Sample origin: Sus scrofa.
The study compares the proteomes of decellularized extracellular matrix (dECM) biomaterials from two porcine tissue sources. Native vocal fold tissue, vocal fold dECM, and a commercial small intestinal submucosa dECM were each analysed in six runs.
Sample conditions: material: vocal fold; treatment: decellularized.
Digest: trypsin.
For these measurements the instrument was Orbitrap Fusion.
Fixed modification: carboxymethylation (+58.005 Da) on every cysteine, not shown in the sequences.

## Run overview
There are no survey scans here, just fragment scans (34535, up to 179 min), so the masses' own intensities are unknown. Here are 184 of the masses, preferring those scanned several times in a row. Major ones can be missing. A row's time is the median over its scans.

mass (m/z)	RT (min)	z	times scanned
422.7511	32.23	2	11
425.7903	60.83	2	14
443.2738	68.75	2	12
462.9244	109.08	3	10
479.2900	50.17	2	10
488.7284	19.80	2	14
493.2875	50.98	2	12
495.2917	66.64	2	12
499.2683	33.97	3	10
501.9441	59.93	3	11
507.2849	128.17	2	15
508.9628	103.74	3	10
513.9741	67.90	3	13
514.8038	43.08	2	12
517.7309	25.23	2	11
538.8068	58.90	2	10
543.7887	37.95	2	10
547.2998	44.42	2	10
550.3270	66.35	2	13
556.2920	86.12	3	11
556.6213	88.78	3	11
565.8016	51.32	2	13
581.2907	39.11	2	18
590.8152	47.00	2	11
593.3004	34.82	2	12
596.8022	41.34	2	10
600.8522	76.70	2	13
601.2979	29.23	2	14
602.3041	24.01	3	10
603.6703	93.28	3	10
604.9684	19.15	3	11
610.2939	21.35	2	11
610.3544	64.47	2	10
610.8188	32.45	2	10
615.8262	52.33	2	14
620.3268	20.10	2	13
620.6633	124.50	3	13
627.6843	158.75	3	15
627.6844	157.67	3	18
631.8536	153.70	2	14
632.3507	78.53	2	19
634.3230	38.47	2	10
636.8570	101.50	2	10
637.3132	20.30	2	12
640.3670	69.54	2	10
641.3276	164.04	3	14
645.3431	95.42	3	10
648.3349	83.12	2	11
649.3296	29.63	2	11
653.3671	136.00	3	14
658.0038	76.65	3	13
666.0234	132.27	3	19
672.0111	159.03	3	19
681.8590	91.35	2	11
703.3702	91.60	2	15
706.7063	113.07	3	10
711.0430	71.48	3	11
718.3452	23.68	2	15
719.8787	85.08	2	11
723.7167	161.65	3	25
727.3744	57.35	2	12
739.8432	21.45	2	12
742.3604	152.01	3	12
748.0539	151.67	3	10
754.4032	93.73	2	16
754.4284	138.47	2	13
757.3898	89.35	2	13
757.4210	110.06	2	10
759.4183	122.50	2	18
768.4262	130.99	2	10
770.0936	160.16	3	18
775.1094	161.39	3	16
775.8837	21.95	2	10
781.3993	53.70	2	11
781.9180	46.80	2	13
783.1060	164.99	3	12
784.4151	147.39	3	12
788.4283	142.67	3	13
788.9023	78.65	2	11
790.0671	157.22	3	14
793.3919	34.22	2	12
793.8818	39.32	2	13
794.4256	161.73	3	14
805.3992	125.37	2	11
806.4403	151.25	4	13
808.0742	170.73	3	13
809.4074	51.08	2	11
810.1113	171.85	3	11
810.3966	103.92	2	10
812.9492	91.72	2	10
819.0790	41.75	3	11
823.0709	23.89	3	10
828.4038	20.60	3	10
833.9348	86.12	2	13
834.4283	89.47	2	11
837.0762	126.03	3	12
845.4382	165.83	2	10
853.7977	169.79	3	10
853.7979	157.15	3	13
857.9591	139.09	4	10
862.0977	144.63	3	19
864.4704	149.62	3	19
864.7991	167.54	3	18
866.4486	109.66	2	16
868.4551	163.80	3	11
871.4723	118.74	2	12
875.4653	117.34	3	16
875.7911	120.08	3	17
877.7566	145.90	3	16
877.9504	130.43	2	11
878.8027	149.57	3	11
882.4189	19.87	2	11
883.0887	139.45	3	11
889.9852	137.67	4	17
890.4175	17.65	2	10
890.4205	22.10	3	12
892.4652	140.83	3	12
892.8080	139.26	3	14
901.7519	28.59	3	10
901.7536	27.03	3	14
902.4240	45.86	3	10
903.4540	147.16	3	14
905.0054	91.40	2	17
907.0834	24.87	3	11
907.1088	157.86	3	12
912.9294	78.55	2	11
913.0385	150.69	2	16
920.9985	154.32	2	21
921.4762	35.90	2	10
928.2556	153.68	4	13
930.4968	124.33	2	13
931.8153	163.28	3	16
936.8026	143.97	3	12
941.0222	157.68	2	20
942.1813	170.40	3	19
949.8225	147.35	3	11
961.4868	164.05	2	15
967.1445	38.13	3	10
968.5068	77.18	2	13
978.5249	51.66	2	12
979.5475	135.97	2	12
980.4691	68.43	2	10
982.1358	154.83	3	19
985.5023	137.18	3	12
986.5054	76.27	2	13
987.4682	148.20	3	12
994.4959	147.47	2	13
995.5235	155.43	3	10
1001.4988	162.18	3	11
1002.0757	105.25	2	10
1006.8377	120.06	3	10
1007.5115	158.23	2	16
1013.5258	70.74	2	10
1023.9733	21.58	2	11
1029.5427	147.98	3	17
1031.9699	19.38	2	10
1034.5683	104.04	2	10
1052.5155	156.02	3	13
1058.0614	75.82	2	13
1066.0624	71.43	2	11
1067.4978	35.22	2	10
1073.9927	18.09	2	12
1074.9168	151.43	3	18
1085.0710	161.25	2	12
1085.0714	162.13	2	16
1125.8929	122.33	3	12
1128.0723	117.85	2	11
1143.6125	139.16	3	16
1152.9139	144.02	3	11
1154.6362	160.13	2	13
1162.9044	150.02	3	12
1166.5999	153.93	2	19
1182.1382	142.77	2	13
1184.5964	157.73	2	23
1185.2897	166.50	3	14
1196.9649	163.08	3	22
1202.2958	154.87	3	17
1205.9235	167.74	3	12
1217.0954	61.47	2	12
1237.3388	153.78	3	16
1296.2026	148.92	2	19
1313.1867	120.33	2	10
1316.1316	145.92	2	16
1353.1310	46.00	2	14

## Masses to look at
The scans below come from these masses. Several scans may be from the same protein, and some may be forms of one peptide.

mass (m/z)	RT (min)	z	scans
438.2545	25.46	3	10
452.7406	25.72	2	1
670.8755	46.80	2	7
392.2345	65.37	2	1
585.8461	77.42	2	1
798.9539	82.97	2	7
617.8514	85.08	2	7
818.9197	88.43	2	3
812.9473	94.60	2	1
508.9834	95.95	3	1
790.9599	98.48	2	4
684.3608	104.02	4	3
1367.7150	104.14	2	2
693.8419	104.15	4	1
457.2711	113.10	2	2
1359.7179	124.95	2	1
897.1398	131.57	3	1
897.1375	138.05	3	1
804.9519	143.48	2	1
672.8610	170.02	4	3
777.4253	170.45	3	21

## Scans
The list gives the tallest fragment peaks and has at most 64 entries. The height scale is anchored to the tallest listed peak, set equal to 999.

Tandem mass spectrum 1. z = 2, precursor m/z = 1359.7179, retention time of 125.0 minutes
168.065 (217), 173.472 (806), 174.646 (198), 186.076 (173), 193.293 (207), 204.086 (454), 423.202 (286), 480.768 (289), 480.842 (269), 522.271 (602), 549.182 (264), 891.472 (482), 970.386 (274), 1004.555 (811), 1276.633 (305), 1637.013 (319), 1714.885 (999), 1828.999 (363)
Possible identities:
- DAVHVLQQLPLLDAMQESSQGVLAR (0.60)
Assigned peaks:
m/z 1714.885: y16
m/z 1004.555: b9
m/z 522.271: b5
m/z 891.472: b8
m/z 1276.633: y12
m/z 423.202: b4

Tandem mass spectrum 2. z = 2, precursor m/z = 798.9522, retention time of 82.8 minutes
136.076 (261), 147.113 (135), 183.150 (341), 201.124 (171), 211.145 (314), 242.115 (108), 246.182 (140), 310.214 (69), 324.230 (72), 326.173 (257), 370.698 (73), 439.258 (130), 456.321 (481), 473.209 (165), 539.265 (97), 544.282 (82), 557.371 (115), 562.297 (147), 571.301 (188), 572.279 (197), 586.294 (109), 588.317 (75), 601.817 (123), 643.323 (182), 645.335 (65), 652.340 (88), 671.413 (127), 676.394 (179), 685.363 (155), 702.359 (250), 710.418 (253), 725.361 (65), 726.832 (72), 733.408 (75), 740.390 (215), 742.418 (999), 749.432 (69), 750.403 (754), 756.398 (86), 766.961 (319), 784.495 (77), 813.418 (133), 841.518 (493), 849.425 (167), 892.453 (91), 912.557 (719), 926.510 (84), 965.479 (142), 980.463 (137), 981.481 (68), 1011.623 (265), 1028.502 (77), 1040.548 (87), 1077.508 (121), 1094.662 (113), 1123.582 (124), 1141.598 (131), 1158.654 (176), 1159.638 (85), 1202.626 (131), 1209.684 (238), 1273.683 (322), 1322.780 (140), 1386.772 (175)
Possible identities:
- IPLDM[+15.9949]VAGLNTPLVK (0.99)
Assigned peaks:
m/z 742.418: y14++
m/z 912.557: y9
m/z 841.518: y8
m/z 456.321: y4
m/z 183.150: a2
m/z 1273.683: y12
m/z 766.961: p-CH4SO++
m/z 211.145: b2
m/z 1011.623: y10
m/z 326.173: int PLD
m/z 710.418: y14-CH4SO++
m/z 1209.684: y12-CH4SO
m/z 572.279: int PLDM[+15.9949]V
m/z 1158.654: y11
m/z 1386.772: y13
m/z 473.209: int PLDM[+15.9949]
m/z 685.363: b6
m/z 246.182: y2
m/z 1322.780: y13-CH4SO
m/z 147.113: y1
m/z 813.418: b8
m/z 1141.598: b11
m/z 439.258: b4
m/z 671.413: y6
m/z 1123.582: b11-H2O
m/z 557.371: y5
m/z 1094.662: y11-CH4SO
m/z 586.294: b5
m/z 1040.548: b10
m/z 756.398: b7
m/z 926.510: b9
m/z 784.495: y7
m/z 733.408: y14-H2O++
m/z 324.230: b3
m/z 310.214: int PLV

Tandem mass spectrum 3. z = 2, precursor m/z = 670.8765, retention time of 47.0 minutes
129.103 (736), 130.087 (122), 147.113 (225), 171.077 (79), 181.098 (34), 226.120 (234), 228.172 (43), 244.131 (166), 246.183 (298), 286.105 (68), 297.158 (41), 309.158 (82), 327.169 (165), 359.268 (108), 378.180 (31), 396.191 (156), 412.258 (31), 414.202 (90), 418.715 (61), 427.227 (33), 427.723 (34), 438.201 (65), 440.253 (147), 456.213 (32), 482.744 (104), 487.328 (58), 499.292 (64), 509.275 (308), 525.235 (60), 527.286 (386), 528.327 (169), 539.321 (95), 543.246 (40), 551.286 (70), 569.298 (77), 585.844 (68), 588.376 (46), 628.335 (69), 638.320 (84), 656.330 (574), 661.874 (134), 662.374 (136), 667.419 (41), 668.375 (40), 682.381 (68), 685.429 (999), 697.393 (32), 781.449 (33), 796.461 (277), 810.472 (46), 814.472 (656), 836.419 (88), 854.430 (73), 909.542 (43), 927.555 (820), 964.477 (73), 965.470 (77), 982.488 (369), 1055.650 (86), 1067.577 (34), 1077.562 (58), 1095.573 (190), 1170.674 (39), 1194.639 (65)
Possible identities:
- [+27.9949]-AADKLEPTQIVK (0.85)
Assigned peaks:
m/z 685.429: y6
m/z 927.555: y8
m/z 129.103: y1-H2O
m/z 814.472: y7
m/z 656.330: b6
m/z 527.286: b5
m/z 982.488: b9
m/z 509.275: b5-H2O
m/z 246.183: y2
m/z 796.461: y7-H2O
m/z 147.113: y1
m/z 1095.573: b10
m/z 528.327: y9++
m/z 244.131: int DK
m/z 327.169: int PTQ
m/z 396.191: b4-H2O
m/z 440.253: int PTQI
m/z 662.374: p-H2O++ isotope
m/z 661.874: p-H2O++
m/z 130.087: y1-NH3
m/z 359.268: y3
m/z 482.744: b9-H2O++
m/z 539.321: int PTQIV
m/z 414.202: b4
m/z 836.419: b8-H2O
m/z 1055.650: y9
m/z 638.320: b6-H2O
m/z 309.158: int PTQ-H2O
m/z 171.077: b2
m/z 965.470: b9-NH3
m/z 964.477: b9-H2O
m/z 854.430: b8
m/z 628.335: a6
m/z 585.844: y10++
m/z 286.105: b3
m/z 1194.639: b11
m/z 499.292: a5
m/z 418.715: b8-H2O++
m/z 1077.562: b10-H2O
m/z 487.328: y4
m/z 588.376: y5
m/z 909.542: y8-H2O
m/z 228.172: y2-H2O
m/z 667.419: y6-H2O
m/z 1170.674: y10
m/z 427.723: b8++
m/z 1067.577: a10
m/z 456.213: int EPTQ

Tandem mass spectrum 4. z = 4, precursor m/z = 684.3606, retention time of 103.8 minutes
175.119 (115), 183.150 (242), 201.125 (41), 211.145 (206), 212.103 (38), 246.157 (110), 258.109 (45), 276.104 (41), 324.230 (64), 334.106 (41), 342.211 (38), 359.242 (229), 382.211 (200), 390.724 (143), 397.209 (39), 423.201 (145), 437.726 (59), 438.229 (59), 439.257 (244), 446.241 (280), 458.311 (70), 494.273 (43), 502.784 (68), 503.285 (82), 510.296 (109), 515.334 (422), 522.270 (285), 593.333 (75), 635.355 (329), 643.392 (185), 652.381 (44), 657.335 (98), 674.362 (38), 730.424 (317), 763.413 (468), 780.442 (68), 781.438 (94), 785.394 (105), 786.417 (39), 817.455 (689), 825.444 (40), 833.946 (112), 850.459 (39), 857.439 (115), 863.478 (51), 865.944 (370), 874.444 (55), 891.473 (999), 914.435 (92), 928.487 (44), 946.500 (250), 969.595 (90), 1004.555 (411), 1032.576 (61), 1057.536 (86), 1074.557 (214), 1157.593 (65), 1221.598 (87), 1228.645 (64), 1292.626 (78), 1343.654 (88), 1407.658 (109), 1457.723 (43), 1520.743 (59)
Possible identities:
- DAVHVLQQLPLLDAM[+15.9949]QESSQGVLAR (0.99)
Assigned peaks:
m/z 891.473: b8
m/z 817.455: y8
m/z 763.413: b7
m/z 515.334: y5
m/z 1004.555: b9
m/z 865.944: y16++
m/z 635.355: b6
m/z 730.424: y7
m/z 522.270: b5
m/z 446.241: b8++
m/z 946.500: y9
m/z 439.257: int PLLD
m/z 183.150: int LP-CO
m/z 359.242: y3
m/z 1074.557: y10
m/z 211.145: int LP
m/z 382.211: b7++
m/z 643.392: y6
m/z 423.201: b4
m/z 175.119: y1
m/z 857.439: y16-NH3++
m/z 833.946: y16-CH4SO++
m/z 246.157: y2
m/z 510.296: int PLLDA
m/z 1407.658: y13
m/z 657.335: int PLLDAM[+15.9949]
m/z 1343.654: y13-CH4SO
m/z 1221.598: y11
m/z 1057.536: y10-NH3
m/z 503.285: b9++ isotope
m/z 1292.626: y12
m/z 458.311: y4
m/z 502.784: b9++
m/z 1157.593: y11-CH4SO
m/z 324.230: int LPL
m/z 437.726: b8-NH3++
m/z 438.229: b8-NH3++ isotope
m/z 1520.743: y14
m/z 874.444: b8-NH3
m/z 863.478: a8
m/z 258.109: int QE
m/z 928.487: y9-H2O
m/z 494.273: b9-NH3++
m/z 334.106: int DAM[+15.9949]
m/z 276.104: int M[+15.9949]Q
m/z 212.103: b4++

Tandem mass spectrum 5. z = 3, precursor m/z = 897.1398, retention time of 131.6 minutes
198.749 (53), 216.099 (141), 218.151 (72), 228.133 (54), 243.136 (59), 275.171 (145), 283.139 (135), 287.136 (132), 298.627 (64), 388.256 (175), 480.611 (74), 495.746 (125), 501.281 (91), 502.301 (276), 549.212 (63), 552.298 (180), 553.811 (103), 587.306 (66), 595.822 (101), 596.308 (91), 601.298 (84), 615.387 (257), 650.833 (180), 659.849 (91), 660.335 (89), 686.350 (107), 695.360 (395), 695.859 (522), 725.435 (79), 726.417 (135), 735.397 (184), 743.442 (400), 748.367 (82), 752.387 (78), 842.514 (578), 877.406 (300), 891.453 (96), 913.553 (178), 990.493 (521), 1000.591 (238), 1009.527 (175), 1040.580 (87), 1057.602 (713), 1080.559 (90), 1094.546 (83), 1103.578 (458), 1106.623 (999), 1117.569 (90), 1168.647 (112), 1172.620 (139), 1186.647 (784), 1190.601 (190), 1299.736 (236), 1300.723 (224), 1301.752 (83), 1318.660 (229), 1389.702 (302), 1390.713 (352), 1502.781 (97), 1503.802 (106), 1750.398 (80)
Possible identities:
- SDRLEFELLSQAIEGSAVQLNLGAK via the M+1 peak (0.85)
Assigned peaks:
m/z 1186.647: y12
m/z 1057.602: y11
m/z 842.514: y8
m/z 695.859: b12++ isotope
m/z 990.493: b8
m/z 1103.578: b9
m/z 743.442: y7
m/z 695.360: b12++
m/z 1390.713: b12 isotope
m/z 1389.702: b12
m/z 877.406: b7
m/z 502.301: y5
m/z 615.387: y6
m/z 1000.591: y10
m/z 1299.736: y13
m/z 1318.660: b11
m/z 1190.601: b10
m/z 552.298: b9++
m/z 650.833: b11-H2O++
m/z 913.553: y9
m/z 388.256: y4
m/z 275.171: y3
m/z 216.099: int SQ
m/z 726.417: y7-NH3
m/z 287.136: int SQA
m/z 495.746: b8++
m/z 1168.647: y12-H2O
m/z 686.350: b12-H2O++
m/z 1502.781: b13
m/z 659.849: b11++
m/z 1040.580: y11-NH3
m/z 601.298: b5
m/z 748.367: b6
m/z 218.151: y2
m/z 243.136: y5-NH3++
m/z 228.133: int VQ

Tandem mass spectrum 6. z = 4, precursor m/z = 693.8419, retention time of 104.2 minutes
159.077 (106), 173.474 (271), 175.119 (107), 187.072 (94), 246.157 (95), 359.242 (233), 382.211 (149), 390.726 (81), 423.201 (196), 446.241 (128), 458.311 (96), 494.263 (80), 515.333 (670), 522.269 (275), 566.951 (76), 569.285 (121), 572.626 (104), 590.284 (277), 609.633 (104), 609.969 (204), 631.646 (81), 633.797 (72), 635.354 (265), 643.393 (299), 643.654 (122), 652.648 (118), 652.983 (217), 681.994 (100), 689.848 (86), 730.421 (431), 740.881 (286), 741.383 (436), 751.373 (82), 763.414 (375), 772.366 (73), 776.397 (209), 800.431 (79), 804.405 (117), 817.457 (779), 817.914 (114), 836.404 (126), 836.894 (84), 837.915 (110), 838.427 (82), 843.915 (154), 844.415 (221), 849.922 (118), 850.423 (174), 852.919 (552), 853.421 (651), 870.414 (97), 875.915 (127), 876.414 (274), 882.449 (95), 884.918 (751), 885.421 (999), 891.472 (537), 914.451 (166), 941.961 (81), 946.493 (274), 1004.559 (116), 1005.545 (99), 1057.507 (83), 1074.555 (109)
Relative to scan 4, the neutral mass is about 37.93 Da heavier. Shared peaks include scan 4's y3, y4, y5, y6, y7, y8, y9 and y10. Moved by the same mass, divided by the ion's charge: scan 4's y16++ to 884.918.
Possible identities:
- DAVHVLQQLPLLDAM[+15.9949]QESSQGVLAR and a calcium ion in place of two protons (+37.947 Da), position not fixed by the fragments (0.90)
Assigned peaks:
m/z 885.421: y16++ isotope
m/z 817.457: y8
m/z 884.918: y16++
m/z 515.333: y5
m/z 853.421: y16-CH4SO++ isotope
m/z 852.919: y16-CH4SO++
m/z 891.472: b8
m/z 741.383: b13++ isotope
m/z 730.421: y7
m/z 763.414: b7
m/z 643.393: y6
m/z 740.881: b13++
m/z 522.269: b5
m/z 946.493: y9
m/z 635.354: b6
m/z 359.242: y3
m/z 776.397: b14++
m/z 423.201: b4
m/z 850.423: b15++ isotope
m/z 382.211: b7++
m/z 446.241: b8++
m/z 875.915: y16-H2O++
m/z 849.922: b15++
m/z 1004.559: b9
m/z 1074.555: y10
m/z 175.119: y1
m/z 159.077: a2
m/z 458.311: y4
m/z 246.157: y2
m/z 187.072: b2
m/z 800.431: y8-NH3

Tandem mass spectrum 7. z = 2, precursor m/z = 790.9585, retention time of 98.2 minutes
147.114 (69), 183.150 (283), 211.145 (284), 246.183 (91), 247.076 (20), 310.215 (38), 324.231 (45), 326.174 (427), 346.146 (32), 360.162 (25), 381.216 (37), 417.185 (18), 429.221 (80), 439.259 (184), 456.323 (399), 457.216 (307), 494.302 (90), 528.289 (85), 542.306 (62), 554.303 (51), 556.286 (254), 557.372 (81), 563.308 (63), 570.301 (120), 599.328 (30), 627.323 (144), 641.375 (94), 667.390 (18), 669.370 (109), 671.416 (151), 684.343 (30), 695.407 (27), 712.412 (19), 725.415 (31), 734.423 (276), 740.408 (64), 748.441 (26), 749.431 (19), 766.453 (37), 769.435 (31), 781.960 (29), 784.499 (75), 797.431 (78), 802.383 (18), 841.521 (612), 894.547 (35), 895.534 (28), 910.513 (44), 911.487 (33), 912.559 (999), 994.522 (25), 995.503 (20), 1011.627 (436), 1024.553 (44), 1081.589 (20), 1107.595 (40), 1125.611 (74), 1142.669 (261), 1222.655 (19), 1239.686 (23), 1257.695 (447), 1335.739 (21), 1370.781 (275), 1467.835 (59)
Compared with scan 2, this peptide measures about 15.99 Da lighter. The peaks in common include that scan's y2, y4, y5, y6, y7, y8, y9 and y10. Moved by the same mass: scan 2's b5 to 570.301, b6 to 669.370, b7 to 740.408, b8 to 797.431, b9 to 910.513.
Possible identities:
- IPLDMVAGLNTPLVK (0.99)
Assigned peaks:
m/z 912.559: y9
m/z 841.521: y8
m/z 1257.695: y12
m/z 1011.627: y10
m/z 326.174: int PLD
m/z 456.323: y4
m/z 457.216: int PLDM
m/z 211.145: b2
m/z 183.150: a2
m/z 734.423: y14++
m/z 1370.781: y13
m/z 1142.669: y11
m/z 556.286: int PLDMV
m/z 439.259: b4
m/z 671.416: y6
m/z 627.323: int PLDMVA
m/z 570.301: b5
m/z 669.370: b6
m/z 641.375: a6
m/z 246.183: y2
m/z 557.372: y5
m/z 797.431: b8
m/z 784.499: y7
m/z 1125.611: b11
m/z 147.114: y1
m/z 740.408: b7
m/z 542.306: a5
m/z 1467.835: y14
m/z 324.231: b3
m/z 910.513: b9
m/z 1024.553: b10
m/z 1107.595: b11-H2O
m/z 310.215: int PLV
m/z 894.547: y9-H2O
m/z 346.146: int DMV
m/z 769.435: a8
m/z 725.415: y14-H2O++
m/z 781.960: p-H2O++
m/z 895.534: y9-NH3
m/z 360.162: int LDM
m/z 1239.686: y12-H2O
m/z 1335.739: b13
m/z 247.076: int DM
m/z 1222.655: b12
m/z 712.412: a7
m/z 417.185: int DMVA

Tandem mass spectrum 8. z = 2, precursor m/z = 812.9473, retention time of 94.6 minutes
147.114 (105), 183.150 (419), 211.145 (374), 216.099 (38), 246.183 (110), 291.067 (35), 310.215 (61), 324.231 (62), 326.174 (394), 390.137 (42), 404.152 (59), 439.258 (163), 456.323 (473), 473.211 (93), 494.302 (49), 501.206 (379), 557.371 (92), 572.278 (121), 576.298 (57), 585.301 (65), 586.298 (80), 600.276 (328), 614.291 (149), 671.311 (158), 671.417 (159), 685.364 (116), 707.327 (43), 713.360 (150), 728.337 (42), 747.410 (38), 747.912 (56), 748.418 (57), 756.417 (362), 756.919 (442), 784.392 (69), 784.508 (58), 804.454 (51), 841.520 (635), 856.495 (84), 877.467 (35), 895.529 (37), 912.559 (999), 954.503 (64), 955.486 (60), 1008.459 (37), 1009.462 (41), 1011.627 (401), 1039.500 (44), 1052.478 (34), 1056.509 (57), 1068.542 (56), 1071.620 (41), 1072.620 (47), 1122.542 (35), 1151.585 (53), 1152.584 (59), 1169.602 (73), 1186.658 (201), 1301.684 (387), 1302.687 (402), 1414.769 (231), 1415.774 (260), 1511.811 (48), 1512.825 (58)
Possible identities: unidentified

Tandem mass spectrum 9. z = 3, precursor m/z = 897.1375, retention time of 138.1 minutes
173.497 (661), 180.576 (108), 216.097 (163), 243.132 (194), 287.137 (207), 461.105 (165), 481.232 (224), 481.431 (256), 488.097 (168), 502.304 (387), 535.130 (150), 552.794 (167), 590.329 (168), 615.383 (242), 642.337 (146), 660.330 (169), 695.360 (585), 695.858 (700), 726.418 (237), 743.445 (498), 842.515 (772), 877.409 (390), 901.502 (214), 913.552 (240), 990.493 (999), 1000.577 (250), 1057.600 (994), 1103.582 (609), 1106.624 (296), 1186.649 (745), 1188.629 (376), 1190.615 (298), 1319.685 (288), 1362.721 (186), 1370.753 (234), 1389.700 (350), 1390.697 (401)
Possible identities:
- SDRLEFELLSQ[+0.9840]AIEGSAVQLNLGAK (0.35)
Assigned peaks:
m/z 990.493: b8
m/z 1057.600: y11
m/z 842.515: y8
m/z 1186.649: y12
m/z 695.858: b12++
m/z 1103.582: b9
m/z 743.445: y7
m/z 1390.697: b12
m/z 877.409: b7
m/z 502.304: y5
m/z 1190.615: b10
m/z 1000.577: y10
m/z 615.383: y6
m/z 913.552: y9
m/z 726.418: y7-NH3
m/z 1370.753: y14
m/z 660.330: b11++

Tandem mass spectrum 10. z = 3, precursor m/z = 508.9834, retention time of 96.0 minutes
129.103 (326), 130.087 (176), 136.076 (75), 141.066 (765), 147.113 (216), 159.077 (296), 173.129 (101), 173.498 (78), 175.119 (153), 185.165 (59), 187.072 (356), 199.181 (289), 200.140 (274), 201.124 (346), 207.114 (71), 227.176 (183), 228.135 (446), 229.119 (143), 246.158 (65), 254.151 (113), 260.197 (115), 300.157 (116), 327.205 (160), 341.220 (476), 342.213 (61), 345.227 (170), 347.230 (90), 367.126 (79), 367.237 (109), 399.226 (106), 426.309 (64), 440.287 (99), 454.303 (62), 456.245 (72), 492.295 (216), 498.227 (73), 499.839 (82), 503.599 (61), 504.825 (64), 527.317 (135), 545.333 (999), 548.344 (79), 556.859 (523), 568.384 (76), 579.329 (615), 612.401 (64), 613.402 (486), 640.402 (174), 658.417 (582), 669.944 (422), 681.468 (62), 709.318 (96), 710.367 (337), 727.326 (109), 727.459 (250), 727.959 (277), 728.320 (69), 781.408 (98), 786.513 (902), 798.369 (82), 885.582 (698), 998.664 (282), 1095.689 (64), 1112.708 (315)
Possible identities:
- ADLLNLVKLPTSLK (0.99)
Assigned peaks:
m/z 545.333: y5
m/z 786.513: y7
m/z 885.582: y8
m/z 658.417: y6
m/z 556.859: y10++
m/z 613.402: y11++
m/z 341.220: int LLN
m/z 228.135: int LN
m/z 669.944: y12++
m/z 187.072: b2
m/z 201.124: int SL
m/z 129.103: y1-H2O
m/z 1112.708: y10
m/z 159.077: a2
m/z 199.181: int LL-CO
m/z 998.664: y9
m/z 727.959: y13++ isotope
m/z 200.140: int LN-CO
m/z 727.459: y13++
m/z 147.113: y1
m/z 227.176: int LL
m/z 130.087: y1-NH3
m/z 640.402: y6-H2O
m/z 327.205: int NLV
m/z 229.119: int DL
m/z 527.317: y5-H2O
m/z 300.157: b3
m/z 260.197: y2
m/z 399.226: int LPTS
m/z 173.129: int SL-CO
m/z 440.287: int LNLV
m/z 347.230: y3
m/z 499.839: y9++
m/z 548.344: y10-NH3++
m/z 456.245: int DLLN
m/z 1095.689: y10-NH3
m/z 454.303: int LLNL

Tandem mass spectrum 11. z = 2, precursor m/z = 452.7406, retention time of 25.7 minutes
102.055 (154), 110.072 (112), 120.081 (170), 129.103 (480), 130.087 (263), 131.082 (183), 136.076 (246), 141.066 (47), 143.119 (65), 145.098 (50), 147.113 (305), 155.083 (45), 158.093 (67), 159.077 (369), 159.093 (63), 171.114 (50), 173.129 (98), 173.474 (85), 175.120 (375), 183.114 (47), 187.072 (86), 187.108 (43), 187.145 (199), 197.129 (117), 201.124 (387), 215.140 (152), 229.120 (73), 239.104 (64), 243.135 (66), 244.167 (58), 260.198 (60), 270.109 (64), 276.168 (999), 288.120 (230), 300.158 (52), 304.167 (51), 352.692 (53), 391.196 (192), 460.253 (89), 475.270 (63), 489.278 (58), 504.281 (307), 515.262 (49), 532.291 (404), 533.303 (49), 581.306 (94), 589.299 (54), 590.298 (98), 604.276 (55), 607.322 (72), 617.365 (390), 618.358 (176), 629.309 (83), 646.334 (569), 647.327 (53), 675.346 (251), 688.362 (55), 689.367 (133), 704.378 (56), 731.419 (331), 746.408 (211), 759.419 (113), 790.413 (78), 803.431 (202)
Possible identities:
- TGELLDTR (0.99)
Assigned peaks:
m/z 276.168: y2
m/z 617.365: y5
m/z 175.120: y1
m/z 159.077: b2
m/z 504.281: y4
m/z 288.120: b3
m/z 746.408: y6
m/z 803.431: y7
m/z 391.196: y3
m/z 131.082: a2
m/z 102.055: Imm-E
m/z 158.093: y1-NH3
m/z 270.109: b3-H2O
m/z 300.158: int GEL
m/z 141.066: b2-H2O

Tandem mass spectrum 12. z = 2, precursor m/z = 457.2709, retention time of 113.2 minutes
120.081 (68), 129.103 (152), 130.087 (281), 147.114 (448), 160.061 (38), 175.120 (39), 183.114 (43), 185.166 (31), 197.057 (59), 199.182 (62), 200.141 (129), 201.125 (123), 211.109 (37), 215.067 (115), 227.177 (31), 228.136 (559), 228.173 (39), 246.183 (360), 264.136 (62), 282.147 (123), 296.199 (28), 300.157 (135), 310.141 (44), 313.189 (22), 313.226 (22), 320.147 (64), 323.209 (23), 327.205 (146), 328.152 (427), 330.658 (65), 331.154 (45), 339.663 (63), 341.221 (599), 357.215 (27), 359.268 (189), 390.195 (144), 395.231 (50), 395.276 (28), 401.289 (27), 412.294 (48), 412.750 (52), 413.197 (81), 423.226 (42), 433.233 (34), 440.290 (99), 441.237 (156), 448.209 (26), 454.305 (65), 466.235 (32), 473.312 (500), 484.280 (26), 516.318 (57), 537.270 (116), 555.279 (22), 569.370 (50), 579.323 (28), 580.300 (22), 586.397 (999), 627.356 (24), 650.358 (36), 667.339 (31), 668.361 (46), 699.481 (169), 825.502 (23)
Possible identities:
- [+27.9949]-ADLLNLVK (0.80)
Assigned peaks:
m/z 586.397: y5
m/z 341.221: int LLN
m/z 228.136: int LN
m/z 473.312: y4
m/z 147.114: y1
m/z 328.152: b3
m/z 246.183: y2
m/z 130.087: y1-NH3
m/z 359.268: y3
m/z 699.481: y6
m/z 441.237: b4
m/z 129.103: y1-H2O
m/z 327.205: int NLV
m/z 300.157: a3
m/z 200.141: int LN-CO
m/z 537.270: b5-H2O
m/z 215.067: b2
m/z 440.290: int LNLV
m/z 454.305: int LLNL
m/z 199.182: int LL-CO
m/z 197.057: b2-H2O
m/z 569.370: y5-NH3
m/z 668.361: b6
m/z 310.141: b3-H2O
m/z 423.226: b4-H2O
m/z 228.173: y2-H2O
m/z 650.358: b6-H2O
m/z 227.177: int LL
m/z 555.279: b5

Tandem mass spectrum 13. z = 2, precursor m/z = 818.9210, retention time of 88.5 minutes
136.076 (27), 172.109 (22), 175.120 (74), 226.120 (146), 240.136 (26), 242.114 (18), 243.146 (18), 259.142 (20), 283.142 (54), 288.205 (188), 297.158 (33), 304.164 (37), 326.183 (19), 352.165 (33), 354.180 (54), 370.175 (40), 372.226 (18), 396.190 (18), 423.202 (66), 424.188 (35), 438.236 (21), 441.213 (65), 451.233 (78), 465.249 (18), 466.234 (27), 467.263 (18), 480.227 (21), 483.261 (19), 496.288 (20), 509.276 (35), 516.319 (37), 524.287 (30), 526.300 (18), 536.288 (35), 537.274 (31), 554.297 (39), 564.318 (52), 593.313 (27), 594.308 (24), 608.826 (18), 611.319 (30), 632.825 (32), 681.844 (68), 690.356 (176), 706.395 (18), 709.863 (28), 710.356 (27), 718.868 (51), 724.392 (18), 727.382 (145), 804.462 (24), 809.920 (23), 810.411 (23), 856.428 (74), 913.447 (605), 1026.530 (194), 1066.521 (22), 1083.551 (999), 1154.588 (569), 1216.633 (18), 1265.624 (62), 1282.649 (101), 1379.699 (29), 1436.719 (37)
Possible identities:
- LSGPQAGLGEYLFER (0.99)
Assigned peaks:
m/z 1083.551: y9
m/z 913.447: y7
m/z 1154.588: y10
m/z 1026.530: y8
m/z 690.356: y12++
m/z 226.120: int PQ
m/z 727.382: y5
m/z 1282.649: y11
m/z 451.233: y3
m/z 175.120: y1
m/z 856.428: y6
m/z 681.844: y12-NH3++
m/z 1265.624: y11-NH3
m/z 354.180: int GPQA
m/z 283.142: int GPQ
m/z 564.318: y4
m/z 718.868: y13++
m/z 370.175: int SGPQ
m/z 554.297: b6
m/z 1436.719: y13
m/z 304.164: y2
m/z 536.288: b6-H2O
m/z 297.158: int PQA
m/z 632.825: y11-H2O++
m/z 537.274: b6-NH3
m/z 611.319: b7
m/z 524.287: int PQAGLG
m/z 1379.699: y12
m/z 709.863: y13-H2O++
m/z 136.076: Imm-Y
m/z 466.234: b5-NH3
m/z 710.356: y5-NH3
m/z 593.313: b7-H2O
m/z 240.136: b3-H2O
m/z 809.920: p-H2O++
m/z 810.411: p-NH3++
m/z 1066.521: y9-NH3
m/z 483.261: b5
m/z 526.300: a6
m/z 467.263: int PQAGL
m/z 706.395: b8-H2O
m/z 465.249: b5-H2O
m/z 242.114: int SGP

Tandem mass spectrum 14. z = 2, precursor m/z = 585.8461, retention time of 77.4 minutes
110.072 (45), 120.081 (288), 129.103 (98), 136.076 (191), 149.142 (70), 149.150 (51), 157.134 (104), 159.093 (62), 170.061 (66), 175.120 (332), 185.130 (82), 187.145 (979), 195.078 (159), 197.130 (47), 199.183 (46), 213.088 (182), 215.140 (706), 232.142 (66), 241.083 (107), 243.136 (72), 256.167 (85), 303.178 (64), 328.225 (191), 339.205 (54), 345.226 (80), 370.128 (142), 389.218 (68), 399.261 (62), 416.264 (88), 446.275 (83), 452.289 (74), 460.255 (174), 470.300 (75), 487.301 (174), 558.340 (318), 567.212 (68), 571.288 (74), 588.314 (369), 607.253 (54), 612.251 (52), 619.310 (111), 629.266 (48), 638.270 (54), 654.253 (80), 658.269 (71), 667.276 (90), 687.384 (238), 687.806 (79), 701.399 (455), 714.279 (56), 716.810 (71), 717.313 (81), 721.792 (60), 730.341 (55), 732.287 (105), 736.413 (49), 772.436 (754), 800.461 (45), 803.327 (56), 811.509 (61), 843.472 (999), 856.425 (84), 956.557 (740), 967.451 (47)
Possible identities:
- TLLAAIQAVDR (0.99)
Assigned peaks:
m/z 843.472: y8
m/z 187.145: a2
m/z 772.436: y7
m/z 956.557: y9
m/z 215.140: b2
m/z 701.399: y6
m/z 588.314: y5
m/z 175.120: y1
m/z 328.225: b3
m/z 460.255: y4
m/z 157.134: int LA-CO
m/z 256.167: int LAA
m/z 185.130: int LA
m/z 470.300: b5
m/z 452.289: b5-H2O
m/z 571.288: y5-NH3
m/z 389.218: y3
m/z 399.261: b4
m/z 197.130: b2-H2O

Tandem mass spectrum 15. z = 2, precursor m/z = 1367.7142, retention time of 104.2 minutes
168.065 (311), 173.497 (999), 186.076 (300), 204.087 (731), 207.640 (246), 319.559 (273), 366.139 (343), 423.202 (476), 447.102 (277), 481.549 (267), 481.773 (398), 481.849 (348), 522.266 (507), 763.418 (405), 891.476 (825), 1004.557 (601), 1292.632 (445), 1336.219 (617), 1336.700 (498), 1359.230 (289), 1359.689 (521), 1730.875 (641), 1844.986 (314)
The same neutral mass as scan 4, in a different charge state and at about the same time. Recurring here: scan 4's b4, b5, b7, b8, b9 and y12.
Possible identities:
- DAVHVLQQLPLLDAM[+15.9949]QESSQGVLAR (0.90)
Assigned peaks:
m/z 891.476: b8
m/z 1730.875: y16
m/z 1004.557: b9
m/z 522.266: b5
m/z 423.202: b4
m/z 1292.632: y12
m/z 763.418: b7

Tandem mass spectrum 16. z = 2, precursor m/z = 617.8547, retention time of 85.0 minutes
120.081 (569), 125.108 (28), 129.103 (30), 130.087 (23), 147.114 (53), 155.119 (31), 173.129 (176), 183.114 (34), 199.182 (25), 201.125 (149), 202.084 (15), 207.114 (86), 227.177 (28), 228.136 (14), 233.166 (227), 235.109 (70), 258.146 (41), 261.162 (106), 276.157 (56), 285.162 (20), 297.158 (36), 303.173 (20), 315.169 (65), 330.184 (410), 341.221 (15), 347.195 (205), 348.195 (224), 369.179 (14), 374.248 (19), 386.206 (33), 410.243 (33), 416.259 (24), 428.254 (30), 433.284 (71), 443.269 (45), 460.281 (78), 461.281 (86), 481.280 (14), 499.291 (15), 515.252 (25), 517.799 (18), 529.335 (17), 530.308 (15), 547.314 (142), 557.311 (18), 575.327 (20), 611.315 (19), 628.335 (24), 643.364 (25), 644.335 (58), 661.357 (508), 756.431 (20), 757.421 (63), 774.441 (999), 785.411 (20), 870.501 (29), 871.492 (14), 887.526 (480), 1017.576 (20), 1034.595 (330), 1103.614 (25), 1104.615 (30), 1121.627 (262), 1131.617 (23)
Possible identities:
- LSFLLNSIAEK (0.99)
Assigned peaks:
m/z 774.441: y7
m/z 120.081: Imm-F
m/z 661.357: y6
m/z 887.526: y8
m/z 330.184: b3-H2O
m/z 1034.595: y9
m/z 1121.627: y10
m/z 233.166: int FL-CO
m/z 348.195: b3
m/z 347.195: y3
m/z 173.129: a2
m/z 201.125: b2
m/z 547.314: y5
m/z 261.162: int FL
m/z 207.114: int SF-CO
m/z 461.281: b4
m/z 460.281: y4
m/z 433.284: a4
m/z 235.109: int SF
m/z 315.169: int LNS
m/z 644.335: y6-NH3
m/z 276.157: y2
m/z 147.114: y1
m/z 443.269: b4-H2O
m/z 258.146: y2-H2O
m/z 297.158: int LNS-H2O
m/z 183.114: b2-H2O
m/z 386.206: int NSIA
m/z 1104.615: y10-H2O isotope
m/z 129.103: y1-H2O
m/z 428.254: int LLNS
m/z 227.177: int LL
m/z 199.182: int LL-CO
m/z 1103.614: y10-H2O
m/z 130.087: y1-NH3
m/z 756.431: y7-H2O
m/z 1017.576: y9-NH3
m/z 374.248: int FLL
m/z 517.799: y9++
m/z 341.221: int LLN
m/z 202.084: int NS
m/z 228.136: int LN
m/z 871.492: b8-NH3

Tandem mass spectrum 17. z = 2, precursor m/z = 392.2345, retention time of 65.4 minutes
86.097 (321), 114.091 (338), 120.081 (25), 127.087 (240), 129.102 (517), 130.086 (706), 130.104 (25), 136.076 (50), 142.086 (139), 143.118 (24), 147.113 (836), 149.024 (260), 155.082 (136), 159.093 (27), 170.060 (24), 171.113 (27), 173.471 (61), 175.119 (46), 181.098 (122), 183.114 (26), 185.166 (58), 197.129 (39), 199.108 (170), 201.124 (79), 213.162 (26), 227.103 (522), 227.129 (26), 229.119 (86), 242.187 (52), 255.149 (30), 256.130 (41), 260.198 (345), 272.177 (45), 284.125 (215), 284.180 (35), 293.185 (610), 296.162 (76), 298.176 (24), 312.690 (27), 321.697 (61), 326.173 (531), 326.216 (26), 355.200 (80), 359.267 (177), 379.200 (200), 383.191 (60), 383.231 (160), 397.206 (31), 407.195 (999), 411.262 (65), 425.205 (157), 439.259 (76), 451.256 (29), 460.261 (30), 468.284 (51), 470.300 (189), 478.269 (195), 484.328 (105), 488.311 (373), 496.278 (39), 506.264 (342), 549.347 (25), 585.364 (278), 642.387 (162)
Possible identities:
- [+27.9949]-LGPEVIK (0.85)
Assigned peaks:
m/z 407.195: b4-H2O
m/z 147.113: y1
m/z 130.086: y1-NH3
m/z 293.185: y5++
m/z 326.173: int PEV
m/z 227.103: int PE
m/z 129.102: y1-H2O
m/z 488.311: y4
m/z 260.198: y2
m/z 506.264: b5-H2O
m/z 114.091: a1
m/z 86.097: Imm-L/I
m/z 585.364: y5
m/z 127.087: int GP-CO
m/z 284.125: int GPE
m/z 470.300: y4-H2O
m/z 359.267: y3
m/z 199.108: b2
m/z 642.387: y6
m/z 383.231: p-H2O++
m/z 425.205: b4
m/z 142.086: b1
m/z 155.082: int GP
m/z 181.098: b2-H2O
m/z 229.119: int EV
m/z 201.124: int EV-CO
m/z 439.259: int PEVI
m/z 296.162: b3
m/z 321.697: y6++
m/z 185.166: int VI-CO
m/z 242.187: y2-H2O
m/z 284.180: y5-H2O++
m/z 171.113: a2
m/z 312.690: y6-H2O++
m/z 213.162: int VI

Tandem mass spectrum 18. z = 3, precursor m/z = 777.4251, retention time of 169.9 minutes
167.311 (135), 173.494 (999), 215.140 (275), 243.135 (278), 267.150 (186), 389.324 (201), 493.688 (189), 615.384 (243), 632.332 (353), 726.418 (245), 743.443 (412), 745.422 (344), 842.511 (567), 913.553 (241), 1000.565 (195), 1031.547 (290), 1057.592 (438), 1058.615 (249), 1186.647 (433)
Possible identities:
- LEFELLSQAIEGSAVQLNLGAK (0.99)
Assigned peaks:
m/z 842.511: y8
m/z 1057.592: y11
m/z 1186.647: y12
m/z 743.443: y7
m/z 632.332: b5
m/z 745.422: b6
m/z 1031.547: b9
m/z 243.135: b2
m/z 215.140: a2
m/z 726.418: y7-NH3
m/z 615.384: y6
m/z 913.553: y9

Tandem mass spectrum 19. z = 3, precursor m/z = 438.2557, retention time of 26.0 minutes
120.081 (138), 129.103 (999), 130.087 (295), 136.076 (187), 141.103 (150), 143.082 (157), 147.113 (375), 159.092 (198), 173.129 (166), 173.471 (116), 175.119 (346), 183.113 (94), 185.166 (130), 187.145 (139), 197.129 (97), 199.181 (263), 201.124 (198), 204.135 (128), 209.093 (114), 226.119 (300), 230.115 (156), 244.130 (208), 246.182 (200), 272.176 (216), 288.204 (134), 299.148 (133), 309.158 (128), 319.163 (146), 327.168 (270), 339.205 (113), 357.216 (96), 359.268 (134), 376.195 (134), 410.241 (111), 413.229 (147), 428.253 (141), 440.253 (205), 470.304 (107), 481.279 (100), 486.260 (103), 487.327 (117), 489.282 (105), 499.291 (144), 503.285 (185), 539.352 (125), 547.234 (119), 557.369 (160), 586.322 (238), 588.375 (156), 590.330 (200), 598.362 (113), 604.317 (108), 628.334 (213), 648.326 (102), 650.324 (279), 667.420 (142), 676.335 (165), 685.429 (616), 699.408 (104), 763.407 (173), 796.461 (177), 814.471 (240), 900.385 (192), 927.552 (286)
Against scan 3, the neutral mass is about 27.99 Da lighter. Recurring here: scan 3's y1, y2, y3, y4, y5, y6, y7 and y8. Moved by the same mass: that scan's b2 to 143.082, b5 to 499.291, b6 to 628.334.
Possible identities:
- AADKLEPTQIVK (0.99)
Assigned peaks:
m/z 129.103: y1-H2O
m/z 685.429: y6
m/z 147.113: y1
m/z 130.087: y1-NH3
m/z 927.552: y8
m/z 327.168: int PTQ
m/z 814.471: y7
m/z 628.334: b6
m/z 440.253: int PTQI
m/z 246.182: y2
m/z 796.461: y7-H2O
m/z 143.082: b2
m/z 230.115: a3
m/z 588.375: y5
m/z 499.291: b5
m/z 667.420: y6-H2O
m/z 428.253: int ADKL
m/z 359.268: y3
m/z 309.158: int PTQ-H2O
m/z 487.327: y4
m/z 470.304: y4-NH3
m/z 486.260: int DKLE
m/z 481.279: b5-H2O
m/z 357.216: int DKL

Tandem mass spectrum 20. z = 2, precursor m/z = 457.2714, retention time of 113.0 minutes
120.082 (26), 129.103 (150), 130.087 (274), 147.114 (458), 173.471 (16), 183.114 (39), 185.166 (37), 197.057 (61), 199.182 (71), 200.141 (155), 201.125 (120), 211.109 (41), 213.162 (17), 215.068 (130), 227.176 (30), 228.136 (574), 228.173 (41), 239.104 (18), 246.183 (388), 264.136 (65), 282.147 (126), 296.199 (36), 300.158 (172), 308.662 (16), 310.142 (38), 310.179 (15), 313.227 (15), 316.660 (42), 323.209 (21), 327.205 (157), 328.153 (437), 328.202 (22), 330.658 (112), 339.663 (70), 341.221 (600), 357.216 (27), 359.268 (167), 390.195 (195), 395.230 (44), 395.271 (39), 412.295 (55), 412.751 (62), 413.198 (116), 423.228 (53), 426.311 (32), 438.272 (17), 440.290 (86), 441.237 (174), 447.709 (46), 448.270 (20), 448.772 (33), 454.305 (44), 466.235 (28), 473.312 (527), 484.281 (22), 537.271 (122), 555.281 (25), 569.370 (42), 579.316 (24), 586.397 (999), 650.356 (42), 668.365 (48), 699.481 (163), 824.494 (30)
Possible identities:
- [+27.9949]-ADLLNLVK (0.75)
Assigned peaks:
m/z 586.397: y5
m/z 341.221: int LLN
m/z 228.136: int LN
m/z 473.312: y4
m/z 147.114: y1
m/z 328.153: b3
m/z 246.183: y2
m/z 130.087: y1-NH3
m/z 441.237: b4
m/z 300.158: a3
m/z 359.268: y3
m/z 699.481: y6
m/z 327.205: int NLV
m/z 200.141: int LN-CO
m/z 129.103: y1-H2O
m/z 215.068: b2
m/z 537.271: b5-H2O
m/z 440.290: int LNLV
m/z 199.182: int LL-CO
m/z 197.057: b2-H2O
m/z 423.228: b4-H2O
m/z 668.365: b6
m/z 454.305: int LLNL
m/z 569.370: y5-NH3
m/z 650.356: b6-H2O
m/z 228.173: y2-H2O
m/z 310.142: b3-H2O
m/z 185.166: int LV-CO
m/z 227.176: int LL
m/z 555.281: b5
m/z 448.270: p-H2O++
m/z 213.162: int LV

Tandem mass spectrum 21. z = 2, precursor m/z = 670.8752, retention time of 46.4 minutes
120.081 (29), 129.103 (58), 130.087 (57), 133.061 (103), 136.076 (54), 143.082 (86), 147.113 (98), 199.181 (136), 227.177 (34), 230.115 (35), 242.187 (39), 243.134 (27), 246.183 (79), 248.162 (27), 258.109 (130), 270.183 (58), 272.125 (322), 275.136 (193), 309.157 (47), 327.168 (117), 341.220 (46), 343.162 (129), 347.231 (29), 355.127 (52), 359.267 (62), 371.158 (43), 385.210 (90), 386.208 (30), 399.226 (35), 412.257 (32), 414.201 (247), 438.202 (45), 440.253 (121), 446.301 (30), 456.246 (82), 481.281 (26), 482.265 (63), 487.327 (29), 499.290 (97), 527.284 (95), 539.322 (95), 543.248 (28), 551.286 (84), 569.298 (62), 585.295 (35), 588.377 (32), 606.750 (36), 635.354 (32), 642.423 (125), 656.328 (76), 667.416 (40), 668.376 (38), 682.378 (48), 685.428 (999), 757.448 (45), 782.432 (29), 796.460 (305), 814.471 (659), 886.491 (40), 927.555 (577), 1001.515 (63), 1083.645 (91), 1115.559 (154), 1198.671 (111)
The same precursor as scan 3. A modification may sit on another residue here, which would move the fragments between the two sites. Recurring here: scan 3's y1, y2, y3, y4, y5, y6, y7 and y8.
Possible identities:
- AADK[+27.9949]LEPTQIVK (0.90)
Assigned peaks:
m/z 685.428: y6
m/z 814.471: y7
m/z 927.555: y8
m/z 272.125: int DK[+27.9949]
m/z 796.460: y7-H2O
m/z 414.201: b4
m/z 258.109: b3
m/z 343.162: int ADK[+27.9949]
m/z 440.253: int PTQI
m/z 327.168: int PTQ
m/z 1198.671: y10
m/z 147.113: y1
m/z 499.290: a5
m/z 527.284: b5
m/z 539.322: int PTQIV
m/z 1083.645: y9
m/z 385.210: int DK[+27.9949]L
m/z 143.082: b2
m/z 456.246: int ADK[+27.9949]L
m/z 246.183: y2
m/z 656.328: b6
m/z 359.267: y3
m/z 270.183: int K[+27.9949]L
m/z 129.103: y1-H2O
m/z 130.087: y1-NH3
m/z 309.157: int PTQ-H2O
m/z 341.220: int QIV
m/z 667.416: y6-H2O
m/z 242.187: int K[+27.9949]L-CO
m/z 230.115: a3
m/z 399.226: y7-NH3++
m/z 588.377: y5
m/z 635.354: y11++
m/z 487.327: y4
m/z 243.134: int LE

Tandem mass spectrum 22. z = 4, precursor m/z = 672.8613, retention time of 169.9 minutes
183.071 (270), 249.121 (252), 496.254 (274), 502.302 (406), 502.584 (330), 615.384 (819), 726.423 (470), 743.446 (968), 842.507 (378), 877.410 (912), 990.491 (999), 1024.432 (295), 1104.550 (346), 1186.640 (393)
Relative to scan 18, the neutral mass is about 358.16 Da heavier. Recurring here: that scan's y6, y7, y8 and y12. Moved by the same mass: scan 18's b5 to 990.491 (b8 here).
Possible identities:
- SDRLEFELLSQAIEGSAVQLNLGAK (0.90)
Assigned peaks:
m/z 990.491: b8
m/z 743.446: y7
m/z 877.410: b7
m/z 615.384: y6
m/z 726.423: y7-NH3
m/z 502.302: y5
m/z 1186.640: y12
m/z 842.507: y8

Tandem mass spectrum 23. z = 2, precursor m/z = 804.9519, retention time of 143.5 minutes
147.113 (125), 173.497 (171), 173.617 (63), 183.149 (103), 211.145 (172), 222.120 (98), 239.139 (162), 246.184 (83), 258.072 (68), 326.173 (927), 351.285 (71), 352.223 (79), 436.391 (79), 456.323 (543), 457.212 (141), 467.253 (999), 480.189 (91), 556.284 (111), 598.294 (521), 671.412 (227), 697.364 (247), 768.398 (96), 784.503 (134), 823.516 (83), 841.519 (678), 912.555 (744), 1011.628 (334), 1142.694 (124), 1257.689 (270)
Compared with scan 7, the neutral mass is about 27.99 Da heavier. The peaks in common include scan 7's y2, y4, y6, y7, y8, y9, y10 and y12. Moved by the same mass: scan 7's b2 to 239.139, b3 to 352.223, b4 to 467.253, b5 to 598.294, b6 to 697.364.
Possible identities:
- [+27.9949]-IPLDMVAGLNTPLVK (0.90)
Assigned peaks:
m/z 467.253: b4
m/z 326.173: int PLD
m/z 912.555: y9
m/z 841.519: y8
m/z 456.323: y4
m/z 598.294: b5
m/z 1011.628: y10
m/z 1257.689: y12
m/z 697.364: b6
m/z 671.412: y6
m/z 211.145: a2
m/z 239.139: b2
m/z 457.212: int PLDM
m/z 784.503: y7
m/z 147.113: y1
m/z 556.284: int PLDMV
m/z 768.398: b7
m/z 246.184: y2
m/z 823.516: y8-H2O
m/z 352.223: b3

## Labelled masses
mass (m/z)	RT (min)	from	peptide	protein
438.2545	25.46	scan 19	AADKLEPTQIVK	BPIFB1
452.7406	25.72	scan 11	TGELLDTR	FAM3C
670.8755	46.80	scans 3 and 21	AADK[+27.9949]LEPTQIVK	BPIFB1
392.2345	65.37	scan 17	[+27.9949]-LGPEVIK	BPIFB1
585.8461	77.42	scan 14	TLLAAIQAVDR	Laminin subunit alpha-5 (A0A480YRQ6)
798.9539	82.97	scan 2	IPLDM[+15.9949]VAGLNTPLVK	BPIFB1
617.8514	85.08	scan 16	LSFLLNSIAEK	BPIFB1
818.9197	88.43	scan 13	LSGPQAGLGEYLFER	Ferritin (A0A4X1VYT5)
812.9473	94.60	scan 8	unknown	-
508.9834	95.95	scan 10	ADLLNLVKLPTSLK	BPIFB1
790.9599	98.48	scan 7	IPLDMVAGLNTPLVK	BPIFB1
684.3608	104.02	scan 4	DAVHVLQQLPLLDAM[+15.9949]QESSQGVLAR	BPIFB1
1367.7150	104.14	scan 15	DAVHVLQQLPLLDAM[+15.9949]QESSQGVLAR	BPIFB1
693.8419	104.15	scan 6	DAVHVLQQLPLLDAM[+15.9949]QESSQGVLAR + a calcium ion in place of two protons (+37.947 Da) (site open)	BPIFB1
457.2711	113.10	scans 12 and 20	[+27.9949]-ADLLNLVK (uncertain)	BPIFB1, if the peptide is right
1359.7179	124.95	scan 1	DAVHVLQQLPLLDAMQESSQGVLAR (uncertain)	BPIFB1, if the peptide is right
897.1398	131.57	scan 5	SDRLEFELLSQAIEGSAVQLNLGAK via the M+1 peak	BPIFB1
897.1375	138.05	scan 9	SDRLEFELLSQ[+0.9840]AIEGSAVQLNLGAK (only a guess)	BPIFB1, if the peptide is right
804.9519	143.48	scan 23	[+27.9949]-IPLDMVAGLNTPLVK	BPIFB1
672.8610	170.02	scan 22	SDRLEFELLSQAIEGSAVQLNLGAK	BPIFB1
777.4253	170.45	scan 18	LEFELLSQAIEGSAVQLNLGAK	BPIFB1

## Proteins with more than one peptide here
- Scans 2, 3, 4, 5, 6, 7, 10, 15, 16, 17, 18, 19, 21, 22 and 23: 8 peptides of BPI fold containing family B member 1 (BPIFB1, A0A8D1KXC5). These scans cover residues 31-37, 48-72, 109-123, 170-180, 210-248 and 325-336 of its 472 residues. Scans 1, 9, 12 and 20 may belong here too.